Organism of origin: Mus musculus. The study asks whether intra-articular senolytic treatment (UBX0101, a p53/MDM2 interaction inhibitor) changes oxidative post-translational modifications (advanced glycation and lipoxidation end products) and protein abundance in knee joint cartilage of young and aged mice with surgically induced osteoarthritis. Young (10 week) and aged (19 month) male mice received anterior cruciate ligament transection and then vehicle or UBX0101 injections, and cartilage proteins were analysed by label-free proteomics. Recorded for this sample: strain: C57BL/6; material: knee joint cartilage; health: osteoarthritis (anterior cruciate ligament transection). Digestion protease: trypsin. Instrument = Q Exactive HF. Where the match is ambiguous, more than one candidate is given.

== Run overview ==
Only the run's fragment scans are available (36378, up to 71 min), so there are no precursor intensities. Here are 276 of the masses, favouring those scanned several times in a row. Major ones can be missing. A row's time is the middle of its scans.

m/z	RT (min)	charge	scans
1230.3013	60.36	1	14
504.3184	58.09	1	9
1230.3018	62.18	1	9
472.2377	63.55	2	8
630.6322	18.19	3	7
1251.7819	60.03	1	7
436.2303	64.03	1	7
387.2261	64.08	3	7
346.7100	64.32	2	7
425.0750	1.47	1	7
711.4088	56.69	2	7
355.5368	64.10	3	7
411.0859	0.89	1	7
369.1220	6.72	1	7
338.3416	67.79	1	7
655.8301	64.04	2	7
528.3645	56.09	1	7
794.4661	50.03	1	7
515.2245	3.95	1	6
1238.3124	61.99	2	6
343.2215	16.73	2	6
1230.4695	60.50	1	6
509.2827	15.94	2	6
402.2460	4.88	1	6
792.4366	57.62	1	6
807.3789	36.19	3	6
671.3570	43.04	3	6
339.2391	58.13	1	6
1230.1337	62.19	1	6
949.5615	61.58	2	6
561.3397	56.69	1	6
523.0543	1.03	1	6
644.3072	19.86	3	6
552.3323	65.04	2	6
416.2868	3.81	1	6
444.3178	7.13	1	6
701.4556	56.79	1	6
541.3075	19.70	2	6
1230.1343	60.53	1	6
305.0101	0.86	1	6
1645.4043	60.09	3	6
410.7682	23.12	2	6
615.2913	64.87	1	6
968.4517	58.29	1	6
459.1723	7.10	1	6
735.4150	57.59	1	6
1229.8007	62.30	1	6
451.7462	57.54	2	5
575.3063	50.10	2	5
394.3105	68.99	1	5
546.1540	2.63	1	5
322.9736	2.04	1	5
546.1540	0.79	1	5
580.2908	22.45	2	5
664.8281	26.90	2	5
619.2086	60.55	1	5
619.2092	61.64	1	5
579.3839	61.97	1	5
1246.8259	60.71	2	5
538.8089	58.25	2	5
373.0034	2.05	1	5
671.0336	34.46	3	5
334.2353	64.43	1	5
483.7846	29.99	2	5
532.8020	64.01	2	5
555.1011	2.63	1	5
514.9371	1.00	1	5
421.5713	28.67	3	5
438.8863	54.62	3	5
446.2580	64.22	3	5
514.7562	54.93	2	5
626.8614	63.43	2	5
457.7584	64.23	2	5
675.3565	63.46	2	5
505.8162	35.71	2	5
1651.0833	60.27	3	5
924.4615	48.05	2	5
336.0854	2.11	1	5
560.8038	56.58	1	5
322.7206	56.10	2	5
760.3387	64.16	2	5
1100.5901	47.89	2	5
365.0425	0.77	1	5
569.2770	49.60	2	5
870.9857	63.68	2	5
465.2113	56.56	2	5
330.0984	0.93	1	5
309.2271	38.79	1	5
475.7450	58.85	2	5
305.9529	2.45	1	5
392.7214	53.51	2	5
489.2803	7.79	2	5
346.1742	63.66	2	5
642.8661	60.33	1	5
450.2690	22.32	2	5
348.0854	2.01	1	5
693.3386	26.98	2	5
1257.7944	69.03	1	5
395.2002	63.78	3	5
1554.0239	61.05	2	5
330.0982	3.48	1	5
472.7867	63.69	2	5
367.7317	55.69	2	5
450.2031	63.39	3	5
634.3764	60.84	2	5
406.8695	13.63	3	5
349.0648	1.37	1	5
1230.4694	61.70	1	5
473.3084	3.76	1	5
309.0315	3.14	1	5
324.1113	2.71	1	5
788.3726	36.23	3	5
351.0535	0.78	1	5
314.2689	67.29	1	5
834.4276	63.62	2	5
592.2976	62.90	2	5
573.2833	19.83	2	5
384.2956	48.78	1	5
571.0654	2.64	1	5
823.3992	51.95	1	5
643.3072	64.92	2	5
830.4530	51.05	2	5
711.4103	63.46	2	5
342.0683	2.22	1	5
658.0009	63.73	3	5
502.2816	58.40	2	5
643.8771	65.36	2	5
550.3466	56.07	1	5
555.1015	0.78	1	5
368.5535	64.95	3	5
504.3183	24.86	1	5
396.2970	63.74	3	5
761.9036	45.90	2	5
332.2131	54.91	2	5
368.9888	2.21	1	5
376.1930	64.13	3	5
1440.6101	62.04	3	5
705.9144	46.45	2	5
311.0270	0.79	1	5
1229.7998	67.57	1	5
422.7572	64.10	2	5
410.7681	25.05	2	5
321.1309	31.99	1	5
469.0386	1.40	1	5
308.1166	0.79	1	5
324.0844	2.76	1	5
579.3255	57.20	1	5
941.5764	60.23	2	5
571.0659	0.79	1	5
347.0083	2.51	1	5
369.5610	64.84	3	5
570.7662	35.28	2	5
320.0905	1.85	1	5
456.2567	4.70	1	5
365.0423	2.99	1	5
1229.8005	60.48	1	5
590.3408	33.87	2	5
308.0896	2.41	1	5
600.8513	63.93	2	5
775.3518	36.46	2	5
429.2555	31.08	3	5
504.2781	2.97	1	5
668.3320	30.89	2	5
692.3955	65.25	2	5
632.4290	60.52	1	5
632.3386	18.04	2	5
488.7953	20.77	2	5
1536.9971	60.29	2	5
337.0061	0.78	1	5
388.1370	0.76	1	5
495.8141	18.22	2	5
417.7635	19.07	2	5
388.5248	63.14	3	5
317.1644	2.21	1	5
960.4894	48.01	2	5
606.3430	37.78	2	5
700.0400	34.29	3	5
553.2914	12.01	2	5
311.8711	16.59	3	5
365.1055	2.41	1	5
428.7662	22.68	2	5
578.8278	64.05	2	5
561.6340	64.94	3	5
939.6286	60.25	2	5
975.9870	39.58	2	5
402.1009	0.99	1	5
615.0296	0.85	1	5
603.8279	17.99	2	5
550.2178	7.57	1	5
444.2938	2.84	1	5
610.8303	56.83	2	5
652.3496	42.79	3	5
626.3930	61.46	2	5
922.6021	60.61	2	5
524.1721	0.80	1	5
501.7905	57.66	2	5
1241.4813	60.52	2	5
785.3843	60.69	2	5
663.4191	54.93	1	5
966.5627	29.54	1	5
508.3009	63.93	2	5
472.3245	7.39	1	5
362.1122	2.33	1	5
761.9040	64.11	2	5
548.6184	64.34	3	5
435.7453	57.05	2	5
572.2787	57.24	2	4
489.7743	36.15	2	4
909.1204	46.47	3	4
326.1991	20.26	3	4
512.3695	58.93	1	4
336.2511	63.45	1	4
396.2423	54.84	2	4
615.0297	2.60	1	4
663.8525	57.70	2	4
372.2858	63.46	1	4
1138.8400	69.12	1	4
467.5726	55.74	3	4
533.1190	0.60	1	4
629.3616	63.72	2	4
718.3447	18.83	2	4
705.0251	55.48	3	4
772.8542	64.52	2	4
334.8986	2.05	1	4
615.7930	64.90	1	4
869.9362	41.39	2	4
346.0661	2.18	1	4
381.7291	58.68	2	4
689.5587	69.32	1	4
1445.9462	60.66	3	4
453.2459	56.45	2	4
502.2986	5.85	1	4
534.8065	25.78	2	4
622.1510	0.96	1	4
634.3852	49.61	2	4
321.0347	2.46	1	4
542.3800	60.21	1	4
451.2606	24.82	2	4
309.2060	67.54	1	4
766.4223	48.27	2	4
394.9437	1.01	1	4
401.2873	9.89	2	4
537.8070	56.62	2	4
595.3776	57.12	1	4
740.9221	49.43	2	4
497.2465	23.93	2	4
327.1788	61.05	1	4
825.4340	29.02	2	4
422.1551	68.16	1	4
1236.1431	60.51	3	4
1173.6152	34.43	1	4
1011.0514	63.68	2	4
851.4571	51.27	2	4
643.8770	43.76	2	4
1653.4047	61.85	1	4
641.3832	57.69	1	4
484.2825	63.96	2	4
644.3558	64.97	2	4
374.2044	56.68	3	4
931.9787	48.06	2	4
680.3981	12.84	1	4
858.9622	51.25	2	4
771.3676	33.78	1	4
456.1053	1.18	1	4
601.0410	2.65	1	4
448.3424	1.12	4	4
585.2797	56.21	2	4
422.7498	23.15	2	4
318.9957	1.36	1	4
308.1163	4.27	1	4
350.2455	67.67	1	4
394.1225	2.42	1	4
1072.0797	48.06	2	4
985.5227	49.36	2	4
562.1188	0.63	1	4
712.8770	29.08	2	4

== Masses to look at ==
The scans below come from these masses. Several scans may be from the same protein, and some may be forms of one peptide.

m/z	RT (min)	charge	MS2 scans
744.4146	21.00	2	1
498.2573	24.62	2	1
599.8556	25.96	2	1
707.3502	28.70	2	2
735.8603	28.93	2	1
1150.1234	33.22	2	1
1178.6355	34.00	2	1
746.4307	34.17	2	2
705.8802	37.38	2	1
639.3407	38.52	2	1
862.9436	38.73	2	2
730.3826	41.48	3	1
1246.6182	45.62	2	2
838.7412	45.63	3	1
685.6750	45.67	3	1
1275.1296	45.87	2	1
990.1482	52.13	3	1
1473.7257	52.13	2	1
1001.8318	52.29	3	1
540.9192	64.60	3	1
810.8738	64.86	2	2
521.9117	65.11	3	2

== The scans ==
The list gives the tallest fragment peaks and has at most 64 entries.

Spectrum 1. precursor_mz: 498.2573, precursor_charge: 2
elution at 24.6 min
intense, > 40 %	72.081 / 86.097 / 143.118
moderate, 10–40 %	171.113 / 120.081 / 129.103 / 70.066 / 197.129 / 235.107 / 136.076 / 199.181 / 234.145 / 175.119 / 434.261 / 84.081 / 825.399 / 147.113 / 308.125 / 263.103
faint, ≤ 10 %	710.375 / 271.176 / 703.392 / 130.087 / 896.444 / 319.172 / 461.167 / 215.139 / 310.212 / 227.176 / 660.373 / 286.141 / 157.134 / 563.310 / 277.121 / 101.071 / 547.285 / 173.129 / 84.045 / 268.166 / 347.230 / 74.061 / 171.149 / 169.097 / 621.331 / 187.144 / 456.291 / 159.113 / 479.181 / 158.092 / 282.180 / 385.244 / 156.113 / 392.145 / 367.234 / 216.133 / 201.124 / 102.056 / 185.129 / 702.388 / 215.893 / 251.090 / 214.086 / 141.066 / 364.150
Assignment: VADFESLSK [high]
Fragment matches:
- imm V, 72.08
- imm L/I, 86.10
- a2, 143.12
- b2, 171.11
- imm F, 120.08
- y1-H2O, 129.10
- int. DF-CO, 235.11
- y2, 234.15
- y4, 434.26
- imm K-NH3, 84.08
- y7, 825.40
- y1, 147.11
- int. DF, 263.10
- y6, 710.38
- y1-NH3, 130.09
- y8, 896.44
- b3, 286.14
- y5, 563.31
- int. FE, 277.12
- int. SL-CO, 173.13
- imm E-H2O, 84.05
- y3, 347.23
- int. DFES, 479.18
- int. DFE, 392.15
- y2-H2O, 216.13
- int. SL, 201.12
- imm E, 102.06
- int. FES, 364.15

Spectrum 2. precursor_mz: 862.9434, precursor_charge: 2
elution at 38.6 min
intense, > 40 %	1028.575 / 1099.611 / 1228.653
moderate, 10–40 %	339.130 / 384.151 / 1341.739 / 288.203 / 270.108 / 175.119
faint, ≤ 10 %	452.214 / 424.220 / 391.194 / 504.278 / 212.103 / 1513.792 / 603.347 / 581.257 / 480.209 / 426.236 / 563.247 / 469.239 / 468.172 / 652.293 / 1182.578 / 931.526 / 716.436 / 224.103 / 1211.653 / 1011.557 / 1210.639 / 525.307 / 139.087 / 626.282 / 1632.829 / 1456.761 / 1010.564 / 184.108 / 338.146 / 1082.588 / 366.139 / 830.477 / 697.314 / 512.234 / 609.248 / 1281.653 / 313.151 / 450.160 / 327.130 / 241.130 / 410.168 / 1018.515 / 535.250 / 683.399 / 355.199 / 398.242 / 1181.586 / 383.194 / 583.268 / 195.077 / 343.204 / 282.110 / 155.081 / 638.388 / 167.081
Assignment: (cam)-GPGDLEAPTNLVISER [low]
Fragment matches:
- y9, 1028.58
- y10, 1099.61
- y11, 1228.65
- b4, 384.15
- y12, 1341.74
- int. PGD, 270.11
- y1, 175.12
- y3, 391.19
- y4, 504.28
- b2, 212.10
- y14, 1513.79
- y5, 603.35
- int. PTNL, 426.24
- y8, 931.53
- y6, 716.44
- y11-H2O iso1, 1211.65
- y9-NH3, 1011.56
- y11-H2O, 1210.64
- int. PTNLV, 525.31
- b6, 626.28
- y13, 1456.76
- y9-H2O, 1010.56
- a2, 184.11
- y10-NH3, 1082.59
- b4-H2O, 366.14
- y7, 830.48
- b7, 697.31
- int. PGDLE, 512.23
- int. PTN, 313.15
- a3, 241.13
- int. PGDL, 383.19
- int. PG, 155.08
- int. PTNLVI, 638.39

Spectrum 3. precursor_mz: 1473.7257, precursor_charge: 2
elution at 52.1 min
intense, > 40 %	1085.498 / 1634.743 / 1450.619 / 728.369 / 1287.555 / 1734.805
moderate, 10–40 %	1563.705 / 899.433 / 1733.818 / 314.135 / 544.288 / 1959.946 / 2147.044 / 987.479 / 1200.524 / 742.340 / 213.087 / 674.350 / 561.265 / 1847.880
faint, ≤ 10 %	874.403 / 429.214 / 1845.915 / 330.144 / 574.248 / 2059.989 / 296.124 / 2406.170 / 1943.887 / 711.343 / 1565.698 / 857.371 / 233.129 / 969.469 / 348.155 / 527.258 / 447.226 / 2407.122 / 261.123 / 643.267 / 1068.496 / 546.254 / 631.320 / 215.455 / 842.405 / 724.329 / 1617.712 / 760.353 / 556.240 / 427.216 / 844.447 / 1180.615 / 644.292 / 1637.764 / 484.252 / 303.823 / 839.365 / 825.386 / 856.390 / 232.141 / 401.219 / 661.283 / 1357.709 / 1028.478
Assignment: LIPDTPYSVNIVALYSDGEGNPSPSQGR [high]
Fragment matches:
- y11, 1085.50
- y16, 1634.74
- y14, 1450.62
- y7, 728.37
- y13, 1287.56
- y15, 1563.71
- y9, 899.43
- y17, 1733.82
- int. PDT, 314.14
- y5, 544.29
- y21, 2147.04
- y12, 1200.52
- int. PD, 213.09
- int. PYSVNI, 674.35
- int. PYSVN, 561.27
- int. PYS-H2O, 330.14
- int. PDTPY, 574.25
- y20, 2059.99
- int. PDT-H2O, 296.12
- y7-NH3, 711.34
- int. PY-CO, 233.13
- int. PYS, 348.16
- y5-NH3, 527.26
- y4, 447.23
- int. PY, 261.12
- y6, 631.32
- y8, 842.41
- y16-NH3, 1617.71
- int. IPDT, 427.22
- y8-NH3, 825.39
- y2, 232.14
- int. PDTPYS, 661.28
- y10, 1028.48

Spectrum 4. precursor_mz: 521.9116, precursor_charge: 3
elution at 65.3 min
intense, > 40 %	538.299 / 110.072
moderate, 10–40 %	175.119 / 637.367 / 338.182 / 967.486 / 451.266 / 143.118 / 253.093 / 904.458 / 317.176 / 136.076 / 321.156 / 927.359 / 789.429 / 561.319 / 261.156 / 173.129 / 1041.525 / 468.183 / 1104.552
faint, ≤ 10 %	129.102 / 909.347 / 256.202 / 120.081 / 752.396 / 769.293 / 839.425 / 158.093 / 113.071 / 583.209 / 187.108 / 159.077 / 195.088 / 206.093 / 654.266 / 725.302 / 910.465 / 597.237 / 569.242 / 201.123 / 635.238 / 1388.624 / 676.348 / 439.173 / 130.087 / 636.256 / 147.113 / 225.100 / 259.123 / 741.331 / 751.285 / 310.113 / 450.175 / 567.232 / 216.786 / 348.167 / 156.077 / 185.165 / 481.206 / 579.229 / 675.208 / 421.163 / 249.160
Assignment: GTWDHGASDVSLYR [high]
Fragment matches:
- y4, 538.30
- imm H, 110.07
- y1, 175.12
- y5, 637.37
- y2, 338.18
- y9, 967.49
- y3, 451.27
- int. DH, 253.09
- imm Y, 136.08
- y2-NH3, 321.16
- b9, 927.36
- int. SL-CO, 173.13
- y10, 1104.55
- b9-H2O, 909.35
- y6, 752.40
- y7, 839.43
- y1-NH3, 158.09
- int. VS, 187.11
- b2, 159.08
- int. HG, 195.09
- b6, 654.27
- b7, 725.30
- y8, 910.47
- b5, 597.24
- int. SL, 201.12
- y12-NH3, 1388.62
- int. WDH, 439.17
- b6-H2O, 636.26
- int. DH-CO, 225.10
- int. DHG, 310.11
- b5-H2O, 579.23

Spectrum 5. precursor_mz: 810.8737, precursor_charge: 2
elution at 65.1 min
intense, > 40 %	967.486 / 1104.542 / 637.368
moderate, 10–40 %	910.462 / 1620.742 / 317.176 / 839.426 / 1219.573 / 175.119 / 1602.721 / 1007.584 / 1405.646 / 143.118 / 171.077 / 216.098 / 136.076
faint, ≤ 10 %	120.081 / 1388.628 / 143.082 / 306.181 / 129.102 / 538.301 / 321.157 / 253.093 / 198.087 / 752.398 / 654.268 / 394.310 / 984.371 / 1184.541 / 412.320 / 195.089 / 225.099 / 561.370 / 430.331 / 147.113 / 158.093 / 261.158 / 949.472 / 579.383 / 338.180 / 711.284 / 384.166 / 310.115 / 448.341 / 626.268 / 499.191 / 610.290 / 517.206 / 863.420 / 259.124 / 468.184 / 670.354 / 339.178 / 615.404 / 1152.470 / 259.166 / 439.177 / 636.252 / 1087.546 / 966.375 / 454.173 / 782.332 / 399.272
Relative to scan 4, this peptide measures about 57.02 Da heavier. Shared peaks include that scan's y2, y4, y5, y6, y7, y8, y9 and y10. Moved by the same mass: that scan's b2 to 216.10, b5 to 654.27, b6 to 711.28, b7 to 782.33, b9 to 984.37.
Assignment: (cam)-GTWDHGASDVSLYR [medium]
Fragment matches:
- y9, 967.49
- y10, 1104.54
- y5, 637.37
- y8, 910.46
- precursor, 1620.74
- y7, 839.43
- y11, 1219.57
- y1, 175.12
- y12, 1405.65
- b2, 216.10
- imm Y, 136.08
- y12-NH3, 1388.63
- y4, 538.30
- y2-NH3, 321.16
- int. DH, 253.09
- b2-H2O, 198.09
- y6, 752.40
- b5, 654.27
- b9, 984.37
- int. HG, 195.09
- int. DH-CO, 225.10
- y1-NH3, 158.09
- y9-H2O, 949.47
- y2, 338.18
- b6, 711.28
- b3-H2O, 384.17
- int. DHG, 310.12
- a5, 626.27
- b4-H2O, 499.19
- y11(2+), 610.29
- b4, 517.21
- b11-H2O, 1152.47
- b5-H2O, 636.25
- b9-H2O, 966.38
- b7, 782.33

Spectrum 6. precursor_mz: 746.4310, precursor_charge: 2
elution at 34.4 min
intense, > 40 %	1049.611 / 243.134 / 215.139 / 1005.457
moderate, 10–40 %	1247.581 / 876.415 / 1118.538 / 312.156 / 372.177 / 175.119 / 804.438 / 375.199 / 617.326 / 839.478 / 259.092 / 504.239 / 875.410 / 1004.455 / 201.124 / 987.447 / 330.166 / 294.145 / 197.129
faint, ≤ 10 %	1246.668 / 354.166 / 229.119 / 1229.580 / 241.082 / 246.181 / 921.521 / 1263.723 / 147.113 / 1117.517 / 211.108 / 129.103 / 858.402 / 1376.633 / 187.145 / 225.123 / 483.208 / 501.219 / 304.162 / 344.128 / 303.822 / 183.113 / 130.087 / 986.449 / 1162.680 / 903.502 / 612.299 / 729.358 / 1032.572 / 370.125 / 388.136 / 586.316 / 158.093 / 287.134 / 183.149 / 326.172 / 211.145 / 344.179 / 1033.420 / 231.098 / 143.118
Assignment: EVTLPLPRPQDVK [high]
Fragment matches:
- y9, 1049.61
- b3-H2O, 312.16
- y7, 839.48
- a2, 201.12
- b3, 330.17
- b11, 1246.67
- b2, 229.12
- y2, 246.18
- y11, 1263.72
- y1, 147.11
- b2-H2O, 211.11
- y1-H2O, 129.10
- y1-NH3, 130.09
- y10, 1162.68
- y9-NH3, 1032.57
- y5, 586.32
- y3-NH3, 344.18
Probably co-isolated: IEELEEEIEAER (2+), giving y1 175.12, b2 243.13, y2 304.16, b3 372.18, y3 375.20, y4 504.24, y5 617.33, y7 875.41, y8 1004.46

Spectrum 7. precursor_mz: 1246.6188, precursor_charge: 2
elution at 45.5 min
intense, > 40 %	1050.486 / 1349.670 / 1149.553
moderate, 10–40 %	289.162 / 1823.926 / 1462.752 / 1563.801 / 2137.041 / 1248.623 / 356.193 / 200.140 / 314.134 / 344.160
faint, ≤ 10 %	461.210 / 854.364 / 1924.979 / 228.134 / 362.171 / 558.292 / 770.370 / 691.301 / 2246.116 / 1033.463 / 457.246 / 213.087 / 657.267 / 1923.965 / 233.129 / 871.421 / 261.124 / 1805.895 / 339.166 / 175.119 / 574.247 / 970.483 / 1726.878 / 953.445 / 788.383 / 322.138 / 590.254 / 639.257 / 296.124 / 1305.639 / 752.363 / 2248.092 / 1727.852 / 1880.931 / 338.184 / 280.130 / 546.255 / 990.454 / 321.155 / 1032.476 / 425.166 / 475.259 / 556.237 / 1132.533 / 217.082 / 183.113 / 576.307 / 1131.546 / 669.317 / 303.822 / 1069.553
Assignment: NLQPDTPYTITVVPVYTEGDGGR [high]
Fragment matches:
- y10, 1050.49
- y13, 1349.67
- y11, 1149.55
- y3, 289.16
- y17, 1823.93
- y14, 1462.75
- y15, 1563.80
- y20, 2137.04
- y12, 1248.62
- b3, 356.19
- a2, 200.14
- int. PDT, 314.13
- int. TPY-H2O, 344.16
- y5, 461.21
- y8, 854.36
- y18, 1924.98
- b2, 228.13
- int. TPY, 362.17
- y7, 691.30
- y10-NH3, 1033.46
- int. PD, 213.09
- int. PY-CO, 233.13
- int. PY, 261.12
- y17-H2O, 1805.90
- b3-NH3, 339.17
- y1, 175.12
- int. PDTPY, 574.25
- y16, 1726.88
- y6, 590.25
- int. PDT-H2O, 296.12
- y21-NH3, 2248.09
- b3-H2O, 338.18
- y10-H2O, 1032.48
- int. PYTI, 475.26
- y11-NH3, 1132.53
- int. DT, 217.08
- int. PYTIT, 576.31
- y11-H2O, 1131.55
- b6, 669.32

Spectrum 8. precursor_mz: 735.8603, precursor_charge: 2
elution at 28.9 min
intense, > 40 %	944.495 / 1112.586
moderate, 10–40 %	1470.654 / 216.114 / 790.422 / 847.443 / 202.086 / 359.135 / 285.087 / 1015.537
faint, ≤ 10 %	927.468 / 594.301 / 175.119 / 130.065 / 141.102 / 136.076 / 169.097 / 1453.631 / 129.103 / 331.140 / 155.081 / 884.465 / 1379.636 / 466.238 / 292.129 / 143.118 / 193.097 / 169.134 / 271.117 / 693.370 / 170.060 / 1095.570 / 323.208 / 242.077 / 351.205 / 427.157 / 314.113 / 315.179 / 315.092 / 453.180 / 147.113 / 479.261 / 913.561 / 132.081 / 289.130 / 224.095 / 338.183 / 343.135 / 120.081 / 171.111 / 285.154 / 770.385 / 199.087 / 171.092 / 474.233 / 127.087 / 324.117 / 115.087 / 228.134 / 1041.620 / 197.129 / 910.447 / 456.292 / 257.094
Assignment: (cam)-WDPAPGPVQQYR [medium]
Fragment matches:
- y8, 944.50
- y10, 1112.59
- a1, 216.11
- y6, 790.42
- y7, 847.44
- b2, 359.14
- y9, 1015.54
- y8-NH3, 927.47
- y4, 594.30
- y1, 175.12
- int. PA-CO, 141.10
- imm Y, 136.08
- int. PA, 169.10
- a2, 331.14
- int. PG, 155.08
- y3, 466.24
- int. QY, 292.13
- int. PV-CO, 169.13
- y5, 693.37
- int. PGPV, 351.21
- int. PGPVQ, 479.26
- y2, 338.18
- int. PG-CO, 127.09
- int. VQ, 228.13
- int. PV, 197.13

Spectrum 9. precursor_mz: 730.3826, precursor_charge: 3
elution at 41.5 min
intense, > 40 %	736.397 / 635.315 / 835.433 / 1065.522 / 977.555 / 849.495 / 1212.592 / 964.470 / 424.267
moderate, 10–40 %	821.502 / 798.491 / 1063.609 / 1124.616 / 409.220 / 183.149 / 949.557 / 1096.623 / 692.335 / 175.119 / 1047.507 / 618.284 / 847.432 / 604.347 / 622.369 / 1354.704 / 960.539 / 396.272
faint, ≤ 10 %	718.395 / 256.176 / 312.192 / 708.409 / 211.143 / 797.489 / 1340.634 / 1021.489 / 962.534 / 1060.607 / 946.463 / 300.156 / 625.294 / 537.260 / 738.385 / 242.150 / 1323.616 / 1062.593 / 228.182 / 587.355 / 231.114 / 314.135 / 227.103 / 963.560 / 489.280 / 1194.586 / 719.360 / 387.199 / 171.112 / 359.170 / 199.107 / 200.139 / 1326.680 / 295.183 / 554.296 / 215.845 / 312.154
Assignment: RVPAPTNLQFTEVTPESFR [high]
Fragment matches:
- y5, 635.32
- y7, 835.43
- y9, 1065.52
- b9, 977.56
- b8, 849.50
- y10, 1212.59
- y8, 964.47
- b4, 424.27
- a8, 821.50
- b10, 1124.62
- y3, 409.22
- a9, 949.56
- a10, 1096.62
- y1, 175.12
- y9-H2O, 1047.51
- y5-NH3, 618.28
- b6, 622.37
- b12, 1354.70
- a4, 396.27
- b7-H2O, 718.40
- b2, 256.18
- y8-H2O, 946.46
- int. LQ, 242.15
- y11-NH3, 1323.62
- a2, 228.18
- int. PES, 314.14
- int. PE, 227.10
- b9(2+), 489.28
- y10-H2O, 1194.59
- int. PT-CO, 171.11
- int. PT, 199.11
- b10-NH3(2+), 554.30

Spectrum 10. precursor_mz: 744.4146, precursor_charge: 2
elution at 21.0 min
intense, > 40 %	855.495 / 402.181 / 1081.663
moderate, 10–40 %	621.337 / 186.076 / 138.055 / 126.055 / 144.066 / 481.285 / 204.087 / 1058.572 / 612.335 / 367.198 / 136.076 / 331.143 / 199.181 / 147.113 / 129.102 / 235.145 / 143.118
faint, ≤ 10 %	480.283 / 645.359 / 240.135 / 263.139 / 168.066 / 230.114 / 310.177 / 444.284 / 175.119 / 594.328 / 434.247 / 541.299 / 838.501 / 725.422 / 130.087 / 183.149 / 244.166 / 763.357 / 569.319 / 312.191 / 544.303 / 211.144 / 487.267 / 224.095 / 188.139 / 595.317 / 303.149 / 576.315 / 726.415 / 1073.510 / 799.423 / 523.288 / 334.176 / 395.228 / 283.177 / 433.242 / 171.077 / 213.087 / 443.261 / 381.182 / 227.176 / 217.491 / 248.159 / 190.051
Assignment: LIPLTTQAPK, carrying O-linked sugar of composition HexNAc2 (+406.159 Da) at an undetermined site [fairly high]
Fragment matches:
- y8, 855.50
- Y0, 1081.66
- ox HexNAc-H2O, 186.08
- ox HexNAc fragment, 138.06
- ox HexNAc fragment, 144.07
- ox HexNAc, 204.09
- int. PLTTQA, 612.34
- a2, 199.18
- y1, 147.11
- y1-H2O, 129.10
- y6, 645.36
- ox HexNAc-2H2O, 168.07
- int. TQ, 230.11
- int. PLTTQ, 541.30
- b8, 838.50
- y1-NH3, 130.09
- int. IP-CO, 183.15
- y2, 244.17
- int. PLT, 312.19
- int. IP, 211.14
- y4, 443.26
- b2, 227.18

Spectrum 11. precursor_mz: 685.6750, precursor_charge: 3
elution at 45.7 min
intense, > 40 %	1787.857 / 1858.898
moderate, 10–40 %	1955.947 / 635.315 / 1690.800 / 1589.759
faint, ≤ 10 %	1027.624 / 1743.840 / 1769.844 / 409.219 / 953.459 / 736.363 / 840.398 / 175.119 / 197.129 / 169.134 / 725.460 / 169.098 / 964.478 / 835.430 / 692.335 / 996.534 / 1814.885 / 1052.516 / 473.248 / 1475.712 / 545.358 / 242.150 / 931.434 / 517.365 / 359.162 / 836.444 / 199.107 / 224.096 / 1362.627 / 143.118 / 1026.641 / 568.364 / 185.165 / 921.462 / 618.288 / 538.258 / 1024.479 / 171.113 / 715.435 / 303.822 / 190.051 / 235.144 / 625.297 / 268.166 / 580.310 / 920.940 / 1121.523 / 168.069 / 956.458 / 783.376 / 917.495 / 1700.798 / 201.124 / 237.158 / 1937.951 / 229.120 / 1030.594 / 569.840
Compared with scan 9, this peptide measures about 134.12 Da lighter. The peaks in common include that scan's y1, y3, y5 and y7.
Assignment: VPAPTNLQFTEVTPESFR and a sodium ion in place of a proton (+21.982 Da), position not fixed by the fragments [fairly high]
Fragment matches:
- y15, 1787.86
- y16, 1858.90
- y17, 1955.95
- y5, 635.32
- y14, 1690.80
- y13, 1589.76
- y15-H2O, 1769.84
- y3, 409.22
- y6, 736.36
- y1, 175.12
- b2, 197.13
- a2, 169.13
- int. PA, 169.10
- y7, 835.43
- y12, 1475.71
- int. LQ, 242.15
- int. PT, 199.11
- y11, 1362.63
- y5-NH3, 618.29
- y4, 538.26
- int. PT-CO, 171.11
- b3, 268.17
- b6, 580.31
- y16-H2O(2+), 920.94
- int. VT, 201.12
- y17-H2O, 1937.95

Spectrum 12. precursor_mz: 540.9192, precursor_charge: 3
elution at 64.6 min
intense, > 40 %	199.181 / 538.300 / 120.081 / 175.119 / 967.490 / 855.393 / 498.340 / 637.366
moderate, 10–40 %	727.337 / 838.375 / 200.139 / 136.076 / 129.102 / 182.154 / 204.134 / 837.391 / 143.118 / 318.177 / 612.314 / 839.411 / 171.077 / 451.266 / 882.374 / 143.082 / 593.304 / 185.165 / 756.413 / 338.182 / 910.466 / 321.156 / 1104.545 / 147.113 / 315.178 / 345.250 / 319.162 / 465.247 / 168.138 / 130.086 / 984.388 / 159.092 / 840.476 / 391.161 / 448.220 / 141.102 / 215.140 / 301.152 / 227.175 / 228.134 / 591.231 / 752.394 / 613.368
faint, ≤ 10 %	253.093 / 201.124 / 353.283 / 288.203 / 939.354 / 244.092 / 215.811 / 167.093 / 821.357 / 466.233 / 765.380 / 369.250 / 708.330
Against scan 4, this peptide measures about 57.02 Da heavier. The peaks in common include scan 4's y2, y3, y4, y5, y6, y8, y9 and y10. Shifted by that mass: scan 4's b9 to 984.39.
Assignment: (cam)-GTWDHGASDVSLYR [medium]
Fragment matches:
- y4, 538.30
- y1, 175.12
- y9, 967.49
- y5, 637.37
- imm Y, 136.08
- y3, 451.27
- y2, 338.18
- y8, 910.47
- y2-NH3, 321.16
- y10, 1104.55
- b9, 984.39
- imm W, 159.09
- y6, 752.39

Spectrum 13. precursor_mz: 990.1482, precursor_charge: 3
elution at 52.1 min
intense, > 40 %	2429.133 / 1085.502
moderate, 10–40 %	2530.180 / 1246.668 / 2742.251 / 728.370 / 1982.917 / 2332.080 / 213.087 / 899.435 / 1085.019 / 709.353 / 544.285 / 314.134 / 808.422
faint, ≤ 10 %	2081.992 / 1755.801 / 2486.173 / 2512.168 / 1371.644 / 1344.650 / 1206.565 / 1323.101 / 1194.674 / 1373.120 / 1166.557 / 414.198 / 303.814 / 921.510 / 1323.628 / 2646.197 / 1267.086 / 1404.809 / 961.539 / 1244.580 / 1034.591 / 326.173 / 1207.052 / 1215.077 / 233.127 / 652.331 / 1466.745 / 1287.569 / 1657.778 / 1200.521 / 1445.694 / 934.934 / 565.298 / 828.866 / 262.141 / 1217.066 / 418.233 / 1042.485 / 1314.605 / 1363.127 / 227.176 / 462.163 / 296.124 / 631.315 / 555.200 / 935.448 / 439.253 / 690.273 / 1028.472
Assignment: not identified

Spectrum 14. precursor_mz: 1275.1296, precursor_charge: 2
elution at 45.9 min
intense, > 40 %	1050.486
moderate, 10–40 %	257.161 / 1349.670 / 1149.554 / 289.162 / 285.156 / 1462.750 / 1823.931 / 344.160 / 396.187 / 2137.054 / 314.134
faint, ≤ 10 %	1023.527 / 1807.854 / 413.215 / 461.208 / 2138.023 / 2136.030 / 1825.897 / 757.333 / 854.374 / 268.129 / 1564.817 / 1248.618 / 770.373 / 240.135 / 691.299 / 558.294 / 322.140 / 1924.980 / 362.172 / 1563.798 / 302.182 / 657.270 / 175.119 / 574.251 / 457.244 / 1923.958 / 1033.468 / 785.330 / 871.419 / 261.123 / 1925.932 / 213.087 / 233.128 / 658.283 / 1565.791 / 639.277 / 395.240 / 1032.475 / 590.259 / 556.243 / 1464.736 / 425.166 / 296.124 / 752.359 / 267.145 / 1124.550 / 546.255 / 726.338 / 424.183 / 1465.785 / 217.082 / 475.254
Compared with scan 7, the neutral mass is about 57.02 Da heavier. The peaks in common include scan 7's y11, y12, y13, y14, y15, y17, y18 and y20. Shifted by that mass: scan 7's b2 to 285.16, b3 to 413.22, b6 to 726.34.
Assignment: (cam)-NLQPDTPYTITVVPVYTEGDGGR [medium]
Fragment matches:
- y10, 1050.49
- a2, 257.16
- y13, 1349.67
- y11, 1149.55
- y3, 289.16
- b2, 285.16
- y14, 1462.75
- y17, 1823.93
- int. TPY-H2O, 344.16
- b3-NH3, 396.19
- y20, 2137.05
- int. PDT, 314.13
- b3, 413.22
- y5, 461.21
- y8, 854.37
- b2-NH3, 268.13
- y12, 1248.62
- y7, 691.30
- y18, 1924.98
- int. TPY, 362.17
- y15, 1563.80
- y1, 175.12
- int. PDTPY, 574.25
- y10-NH3, 1033.47
- int. PY, 261.12
- int. PD, 213.09
- int. PY-CO, 233.13
- y10-H2O, 1032.48
- y6, 590.26
- int. PDT-H2O, 296.12
- b2-H2O, 267.15
- y21-NH3(2+), 1124.55
- b6, 726.34
- int. DT, 217.08
- int. PYTI, 475.25

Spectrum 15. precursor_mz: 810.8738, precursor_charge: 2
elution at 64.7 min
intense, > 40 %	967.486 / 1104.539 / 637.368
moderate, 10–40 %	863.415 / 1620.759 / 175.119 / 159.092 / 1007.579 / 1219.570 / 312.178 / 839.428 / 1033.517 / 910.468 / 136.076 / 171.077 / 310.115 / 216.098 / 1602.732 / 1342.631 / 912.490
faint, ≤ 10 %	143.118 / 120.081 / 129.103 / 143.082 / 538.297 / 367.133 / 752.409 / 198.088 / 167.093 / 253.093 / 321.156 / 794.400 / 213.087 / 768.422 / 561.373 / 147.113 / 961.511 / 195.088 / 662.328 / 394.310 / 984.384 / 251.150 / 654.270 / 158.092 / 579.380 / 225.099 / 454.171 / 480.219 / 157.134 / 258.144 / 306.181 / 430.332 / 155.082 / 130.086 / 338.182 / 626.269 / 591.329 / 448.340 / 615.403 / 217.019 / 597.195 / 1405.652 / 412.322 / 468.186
Against scan 4, the neutral mass is about 57.02 Da heavier. Recurring here: that scan's y1, y2, y4, y5, y7, y8, y9 and y10. Moved by the same mass: scan 4's b2 to 216.10, b5 to 654.27, b9 to 984.38.
Assignment: (cam)-GTWDHGASDVSLYR [medium]
Fragment matches:
- y9, 967.49
- y10, 1104.54
- y5, 637.37
- y1, 175.12
- imm W, 159.09
- y11, 1219.57
- y7, 839.43
- y8, 910.47
- imm Y, 136.08
- int. DHG, 310.12
- b2, 216.10
- y4, 538.30
- b2-H2O, 198.09
- int. HG-CO, 167.09
- int. DH, 253.09
- y2-NH3, 321.16
- int. HG, 195.09
- b9, 984.38
- b5, 654.27
- y1-NH3, 158.09
- int. DH-CO, 225.10
- y2, 338.18
- a5, 626.27
- y12, 1405.65

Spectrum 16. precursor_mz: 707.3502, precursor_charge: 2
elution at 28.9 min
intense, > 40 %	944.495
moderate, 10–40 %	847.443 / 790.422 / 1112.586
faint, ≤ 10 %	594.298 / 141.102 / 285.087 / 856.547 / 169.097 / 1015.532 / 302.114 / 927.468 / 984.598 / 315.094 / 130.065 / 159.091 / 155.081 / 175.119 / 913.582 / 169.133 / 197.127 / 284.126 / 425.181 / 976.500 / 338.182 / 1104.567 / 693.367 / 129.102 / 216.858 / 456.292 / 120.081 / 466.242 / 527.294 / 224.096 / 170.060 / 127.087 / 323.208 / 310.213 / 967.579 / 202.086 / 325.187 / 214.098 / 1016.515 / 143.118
Assignment: WDPAPGPVQQYR [high]
Fragment matches:
- y8, 944.50
- y7, 847.44
- y6, 790.42
- y10, 1112.59
- y4, 594.30
- int. PA-CO, 141.10
- int. PA, 169.10
- y9, 1015.53
- b2, 302.11
- y8-NH3, 927.47
- imm W, 159.09
- int. PG, 155.08
- y1, 175.12
- int. PV-CO, 169.13
- int. PV, 197.13
- int. DPA, 284.13
- y2, 338.18
- y5, 693.37
- y3, 466.24
- int. PG-CO, 127.09
- int. PVQ, 325.19

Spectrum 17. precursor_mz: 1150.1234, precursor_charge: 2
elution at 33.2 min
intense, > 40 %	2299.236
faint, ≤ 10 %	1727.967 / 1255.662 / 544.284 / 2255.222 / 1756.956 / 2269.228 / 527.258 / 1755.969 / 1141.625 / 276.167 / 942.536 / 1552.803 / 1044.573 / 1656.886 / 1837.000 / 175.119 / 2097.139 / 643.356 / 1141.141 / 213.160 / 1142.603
Assignment: IVYSPVAGTRPSESIVVPGNTR [fairly high]
Fragment matches:
- precursor, 2299.24
- a17, 1727.97
- y12, 1255.66
- y5, 544.28
- y5-NH3, 527.26
- b17, 1755.97
- b11, 1141.63
- y2, 276.17
- y9, 942.54
- y15-NH3, 1552.80
- b10, 1044.57
- b16, 1656.89
- y18, 1837.00
- y1, 175.12
- y6, 643.36
- b2, 213.16

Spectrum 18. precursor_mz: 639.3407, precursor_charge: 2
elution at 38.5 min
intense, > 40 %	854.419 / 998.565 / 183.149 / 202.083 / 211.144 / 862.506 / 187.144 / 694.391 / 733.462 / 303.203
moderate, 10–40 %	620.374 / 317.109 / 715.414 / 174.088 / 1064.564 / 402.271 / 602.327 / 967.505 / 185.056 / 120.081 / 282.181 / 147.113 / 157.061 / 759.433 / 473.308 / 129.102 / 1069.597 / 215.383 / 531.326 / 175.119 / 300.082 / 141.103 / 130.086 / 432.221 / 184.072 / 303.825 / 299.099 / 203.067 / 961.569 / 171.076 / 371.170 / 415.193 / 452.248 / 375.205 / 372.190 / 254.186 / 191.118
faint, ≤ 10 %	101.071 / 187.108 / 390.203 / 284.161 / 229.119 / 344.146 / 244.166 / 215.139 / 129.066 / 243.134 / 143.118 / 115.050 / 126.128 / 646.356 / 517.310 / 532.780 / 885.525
Assignment: NSDVEIFAVGVK [high]
Fragment matches:
- b2, 202.08
- y8, 862.51
- y7, 733.46
- y3, 303.20
- y6, 620.37
- b3, 317.11
- a2, 174.09
- y4, 402.27
- b2-NH3, 185.06
- imm F, 120.08
- y1, 147.11
- y5, 473.31
- y1-H2O, 129.10
- b3-NH3, 300.08
- y1-NH3, 130.09
- b2-H2O, 184.07
- b3-H2O, 299.10
- y9, 961.57
- int. FAVG, 375.21
- int. EIF-H2O, 372.19
- int. EIF, 390.20
- int. DVE, 344.15

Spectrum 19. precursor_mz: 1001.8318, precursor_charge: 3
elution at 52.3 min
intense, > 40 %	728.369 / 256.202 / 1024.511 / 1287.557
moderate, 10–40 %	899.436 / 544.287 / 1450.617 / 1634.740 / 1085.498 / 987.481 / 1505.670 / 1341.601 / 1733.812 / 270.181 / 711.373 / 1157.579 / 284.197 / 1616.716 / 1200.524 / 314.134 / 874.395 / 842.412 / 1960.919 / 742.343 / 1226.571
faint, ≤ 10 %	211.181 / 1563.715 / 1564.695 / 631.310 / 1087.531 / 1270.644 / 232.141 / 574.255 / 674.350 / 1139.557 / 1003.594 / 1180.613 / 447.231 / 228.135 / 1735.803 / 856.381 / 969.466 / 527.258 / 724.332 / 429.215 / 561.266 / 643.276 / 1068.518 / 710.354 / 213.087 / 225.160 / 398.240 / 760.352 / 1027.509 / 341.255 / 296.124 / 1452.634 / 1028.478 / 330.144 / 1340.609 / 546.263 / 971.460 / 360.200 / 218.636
Compared with scan 3, this peptide measures about 57.04 Da heavier. Shared peaks include that scan's y10, y11, y12, y13, y14, y15, y16 and y17.
Assignment: (cam)-LIPDTPYSVNIVALYSDGEGNPSPSQGR [medium]
Fragment matches:
- y7, 728.37
- a2, 256.20
- y13, 1287.56
- y9, 899.44
- y5, 544.29
- y14, 1450.62
- y16, 1634.74
- y11, 1085.50
- y17, 1733.81
- b10, 1157.58
- b2, 284.20
- y16-H2O, 1616.72
- y12, 1200.52
- int. PDT, 314.13
- y8, 842.41
- y19, 1960.92
- y15, 1563.72
- y6, 631.31
- y2, 232.14
- int. PDTPY, 574.26
- int. PYSVNI, 674.35
- y4, 447.23
- int. NI, 228.14
- y5-NH3, 527.26
- y4-H2O, 429.22
- int. PYSVN, 561.27
- y7-H2O, 710.35
- int. PD, 213.09
- int. NIVA, 398.24
- int. PDT-H2O, 296.12
- y10, 1028.48
- y3, 360.20

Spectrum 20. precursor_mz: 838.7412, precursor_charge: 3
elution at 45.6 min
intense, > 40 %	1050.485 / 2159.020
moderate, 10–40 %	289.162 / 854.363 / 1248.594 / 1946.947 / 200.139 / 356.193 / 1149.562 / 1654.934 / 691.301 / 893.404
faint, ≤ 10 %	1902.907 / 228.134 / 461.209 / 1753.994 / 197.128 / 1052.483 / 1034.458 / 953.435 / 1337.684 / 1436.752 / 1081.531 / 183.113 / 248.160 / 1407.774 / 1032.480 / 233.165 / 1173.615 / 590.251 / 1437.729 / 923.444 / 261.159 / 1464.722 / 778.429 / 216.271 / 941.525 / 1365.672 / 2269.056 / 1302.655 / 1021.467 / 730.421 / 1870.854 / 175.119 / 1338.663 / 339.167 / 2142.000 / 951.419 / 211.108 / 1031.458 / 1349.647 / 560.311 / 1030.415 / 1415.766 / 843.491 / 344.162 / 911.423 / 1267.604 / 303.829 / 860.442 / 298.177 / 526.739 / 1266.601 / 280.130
Assignment: none found

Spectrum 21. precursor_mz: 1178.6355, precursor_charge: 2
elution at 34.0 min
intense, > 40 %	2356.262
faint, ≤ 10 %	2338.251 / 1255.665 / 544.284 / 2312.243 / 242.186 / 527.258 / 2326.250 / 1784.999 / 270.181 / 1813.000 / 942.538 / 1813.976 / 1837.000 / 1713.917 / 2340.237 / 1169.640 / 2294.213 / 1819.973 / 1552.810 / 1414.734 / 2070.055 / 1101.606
Assignment: (cam)-IVYSPVAGTRPSESIVVPGNTR [very low]
Fragment matches:
- precursor, 2356.26
- y12, 1255.67
- y5, 544.28
- a2, 242.19
- y5-NH3, 527.26
- a17, 1785.00
- b2, 270.18
- b17, 1813.00
- y9, 942.54
- y18, 1837.00
- b16, 1713.92
- precursor-H2O(2+), 1169.64
- y18-NH3, 1819.97
- y15-NH3, 1552.81
- b13, 1414.73
- y20-NH3, 2070.06
- b10, 1101.61

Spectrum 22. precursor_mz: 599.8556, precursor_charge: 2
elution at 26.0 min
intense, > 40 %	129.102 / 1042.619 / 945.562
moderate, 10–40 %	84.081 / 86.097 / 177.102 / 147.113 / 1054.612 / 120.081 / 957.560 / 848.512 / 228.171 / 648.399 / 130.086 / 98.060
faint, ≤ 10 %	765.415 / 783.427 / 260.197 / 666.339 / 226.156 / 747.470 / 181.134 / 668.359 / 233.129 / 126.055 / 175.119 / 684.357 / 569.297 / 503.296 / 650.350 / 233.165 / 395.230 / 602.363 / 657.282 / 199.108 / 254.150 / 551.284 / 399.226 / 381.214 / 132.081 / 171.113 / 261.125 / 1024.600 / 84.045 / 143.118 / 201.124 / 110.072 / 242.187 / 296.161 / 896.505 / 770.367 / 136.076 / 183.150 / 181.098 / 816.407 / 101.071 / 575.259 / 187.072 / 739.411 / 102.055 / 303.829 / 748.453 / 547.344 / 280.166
Assignment: (cam)-VPPTVTSTVLK [fairly high]
Fragment matches:
- a1, 129.10
- y10, 1042.62
- y9, 945.56
- imm K-NH3, 84.08
- imm L/I, 86.10
- y1, 147.11
- y8, 848.51
- y6, 648.40
- y1-NH3, 130.09
- y2, 260.20
- a2, 226.16
- y7, 747.47
- int. PPTV, 395.23
- int. PT, 199.11
- b2, 254.15
- int. PTVT, 399.23
- int. PT-CO, 171.11
- y10-H2O, 1024.60
- int. TV, 201.12
- y2-H2O, 242.19
- int. PPT, 296.16
- int. PT-H2O, 181.10
- b7, 739.41
- y5, 547.34

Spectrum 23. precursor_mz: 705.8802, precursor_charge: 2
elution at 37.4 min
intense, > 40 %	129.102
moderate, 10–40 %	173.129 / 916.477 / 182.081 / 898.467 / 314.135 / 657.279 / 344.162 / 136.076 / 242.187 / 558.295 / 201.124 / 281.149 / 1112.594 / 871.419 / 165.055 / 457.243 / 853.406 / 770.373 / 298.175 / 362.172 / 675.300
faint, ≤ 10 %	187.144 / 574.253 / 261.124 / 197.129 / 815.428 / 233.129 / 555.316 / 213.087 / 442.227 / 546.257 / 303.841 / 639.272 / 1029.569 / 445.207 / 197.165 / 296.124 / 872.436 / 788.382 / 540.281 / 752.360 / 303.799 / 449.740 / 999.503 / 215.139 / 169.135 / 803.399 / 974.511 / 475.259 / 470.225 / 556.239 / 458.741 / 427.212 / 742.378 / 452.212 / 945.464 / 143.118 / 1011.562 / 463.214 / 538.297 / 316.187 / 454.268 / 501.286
Assignment: LKPDTPYTITVY [high]
Fragment matches:
- b8, 916.48
- y1, 182.08
- b8-H2O, 898.47
- int. PDT, 314.14
- int. TPY-H2O, 344.16
- imm Y, 136.08
- b2, 242.19
- y2, 281.15
- b10-H2O, 1112.59
- int. TIT-H2O, 298.18
- int. TPY, 362.17
- int. PDTPYT, 675.30
- int. PDTPY, 574.25
- b7, 815.43
- b5, 555.32
- int. KPDT, 442.23
- b9, 1029.57
- int. PDT-H2O, 296.12
- b8-H2O(2+), 449.74
- int. PYTI, 475.26
- b8(2+), 458.74
- b9-H2O, 1011.56
- int. TIT, 316.19
- b4, 454.27

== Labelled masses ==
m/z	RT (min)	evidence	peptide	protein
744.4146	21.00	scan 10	LIPLTTQAPK with O-linked sugar of composition HexNAc2 (+406.159 Da) (unlocalised)	Col12a1
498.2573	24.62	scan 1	VADFESLSK	Col12a1
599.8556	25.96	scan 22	(cam)-VPPTVTSTVLK	Col12a1
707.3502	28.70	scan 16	WDPAPGPVQQYR	Col12a1
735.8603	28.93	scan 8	(cam)-WDPAPGPVQQYR (uncertain)	Col12a1, if the peptide is right
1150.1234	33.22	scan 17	IVYSPVAGTRPSESIVVPGNTR	Col12a1
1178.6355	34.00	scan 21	(cam)-IVYSPVAGTRPSESIVVPGNTR (only a guess)	Col12a1, if the peptide is right
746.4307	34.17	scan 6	EVTLPLPRPQDVK	Col12a1
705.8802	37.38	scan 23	LKPDTPYTITVY	Col12a1
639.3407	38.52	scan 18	NSDVEIFAVGVK	Col12a1
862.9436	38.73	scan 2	(cam)-GPGDLEAPTNLVISER (only a guess)	Col12a1, if the peptide is right
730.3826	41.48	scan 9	RVPAPTNLQFTEVTPESFR	Col12a1
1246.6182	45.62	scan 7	NLQPDTPYTITVVPVYTEGDGGR	Col12a1
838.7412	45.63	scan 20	unknown	-
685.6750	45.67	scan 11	VPAPTNLQFTEVTPESFR with a sodium ion in place of a proton (+21.982 Da) (unlocalised)	Col12a1
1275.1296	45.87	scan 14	(cam)-NLQPDTPYTITVVPVYTEGDGGR (uncertain)	Col12a1, if the peptide is right
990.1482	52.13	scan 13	unknown	-
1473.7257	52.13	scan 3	LIPDTPYSVNIVALYSDGEGNPSPSQGR	Col12a1
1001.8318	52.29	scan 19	(cam)-LIPDTPYSVNIVALYSDGEGNPSPSQGR (uncertain)	Col12a1, if the peptide is right
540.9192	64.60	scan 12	(cam)-GTWDHGASDVSLYR (uncertain)	Col12a1, if the peptide is right
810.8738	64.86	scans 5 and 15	(cam)-GTWDHGASDVSLYR (uncertain)	Col12a1, if the peptide is right
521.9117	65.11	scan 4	GTWDHGASDVSLYR	Col12a1

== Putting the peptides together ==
- Scans 1, 3, 4, 6, 7, 9, 10, 11, 16, 17, 18, 22 and 23: 13 peptides of Collagen alpha-1(XII) chain (Col12a1, Q60847). These scans cover residues 566-577, 1043-1053, 1358-1366, 1561-1573, 1654-1686, 1746-1755, 1815-1826, 1904-1926, 1956-1989 and 1996-2023 of its 3120 residues. Scans 2, 5, 8, 12, 14, 15, 19 and 21 may belong here too.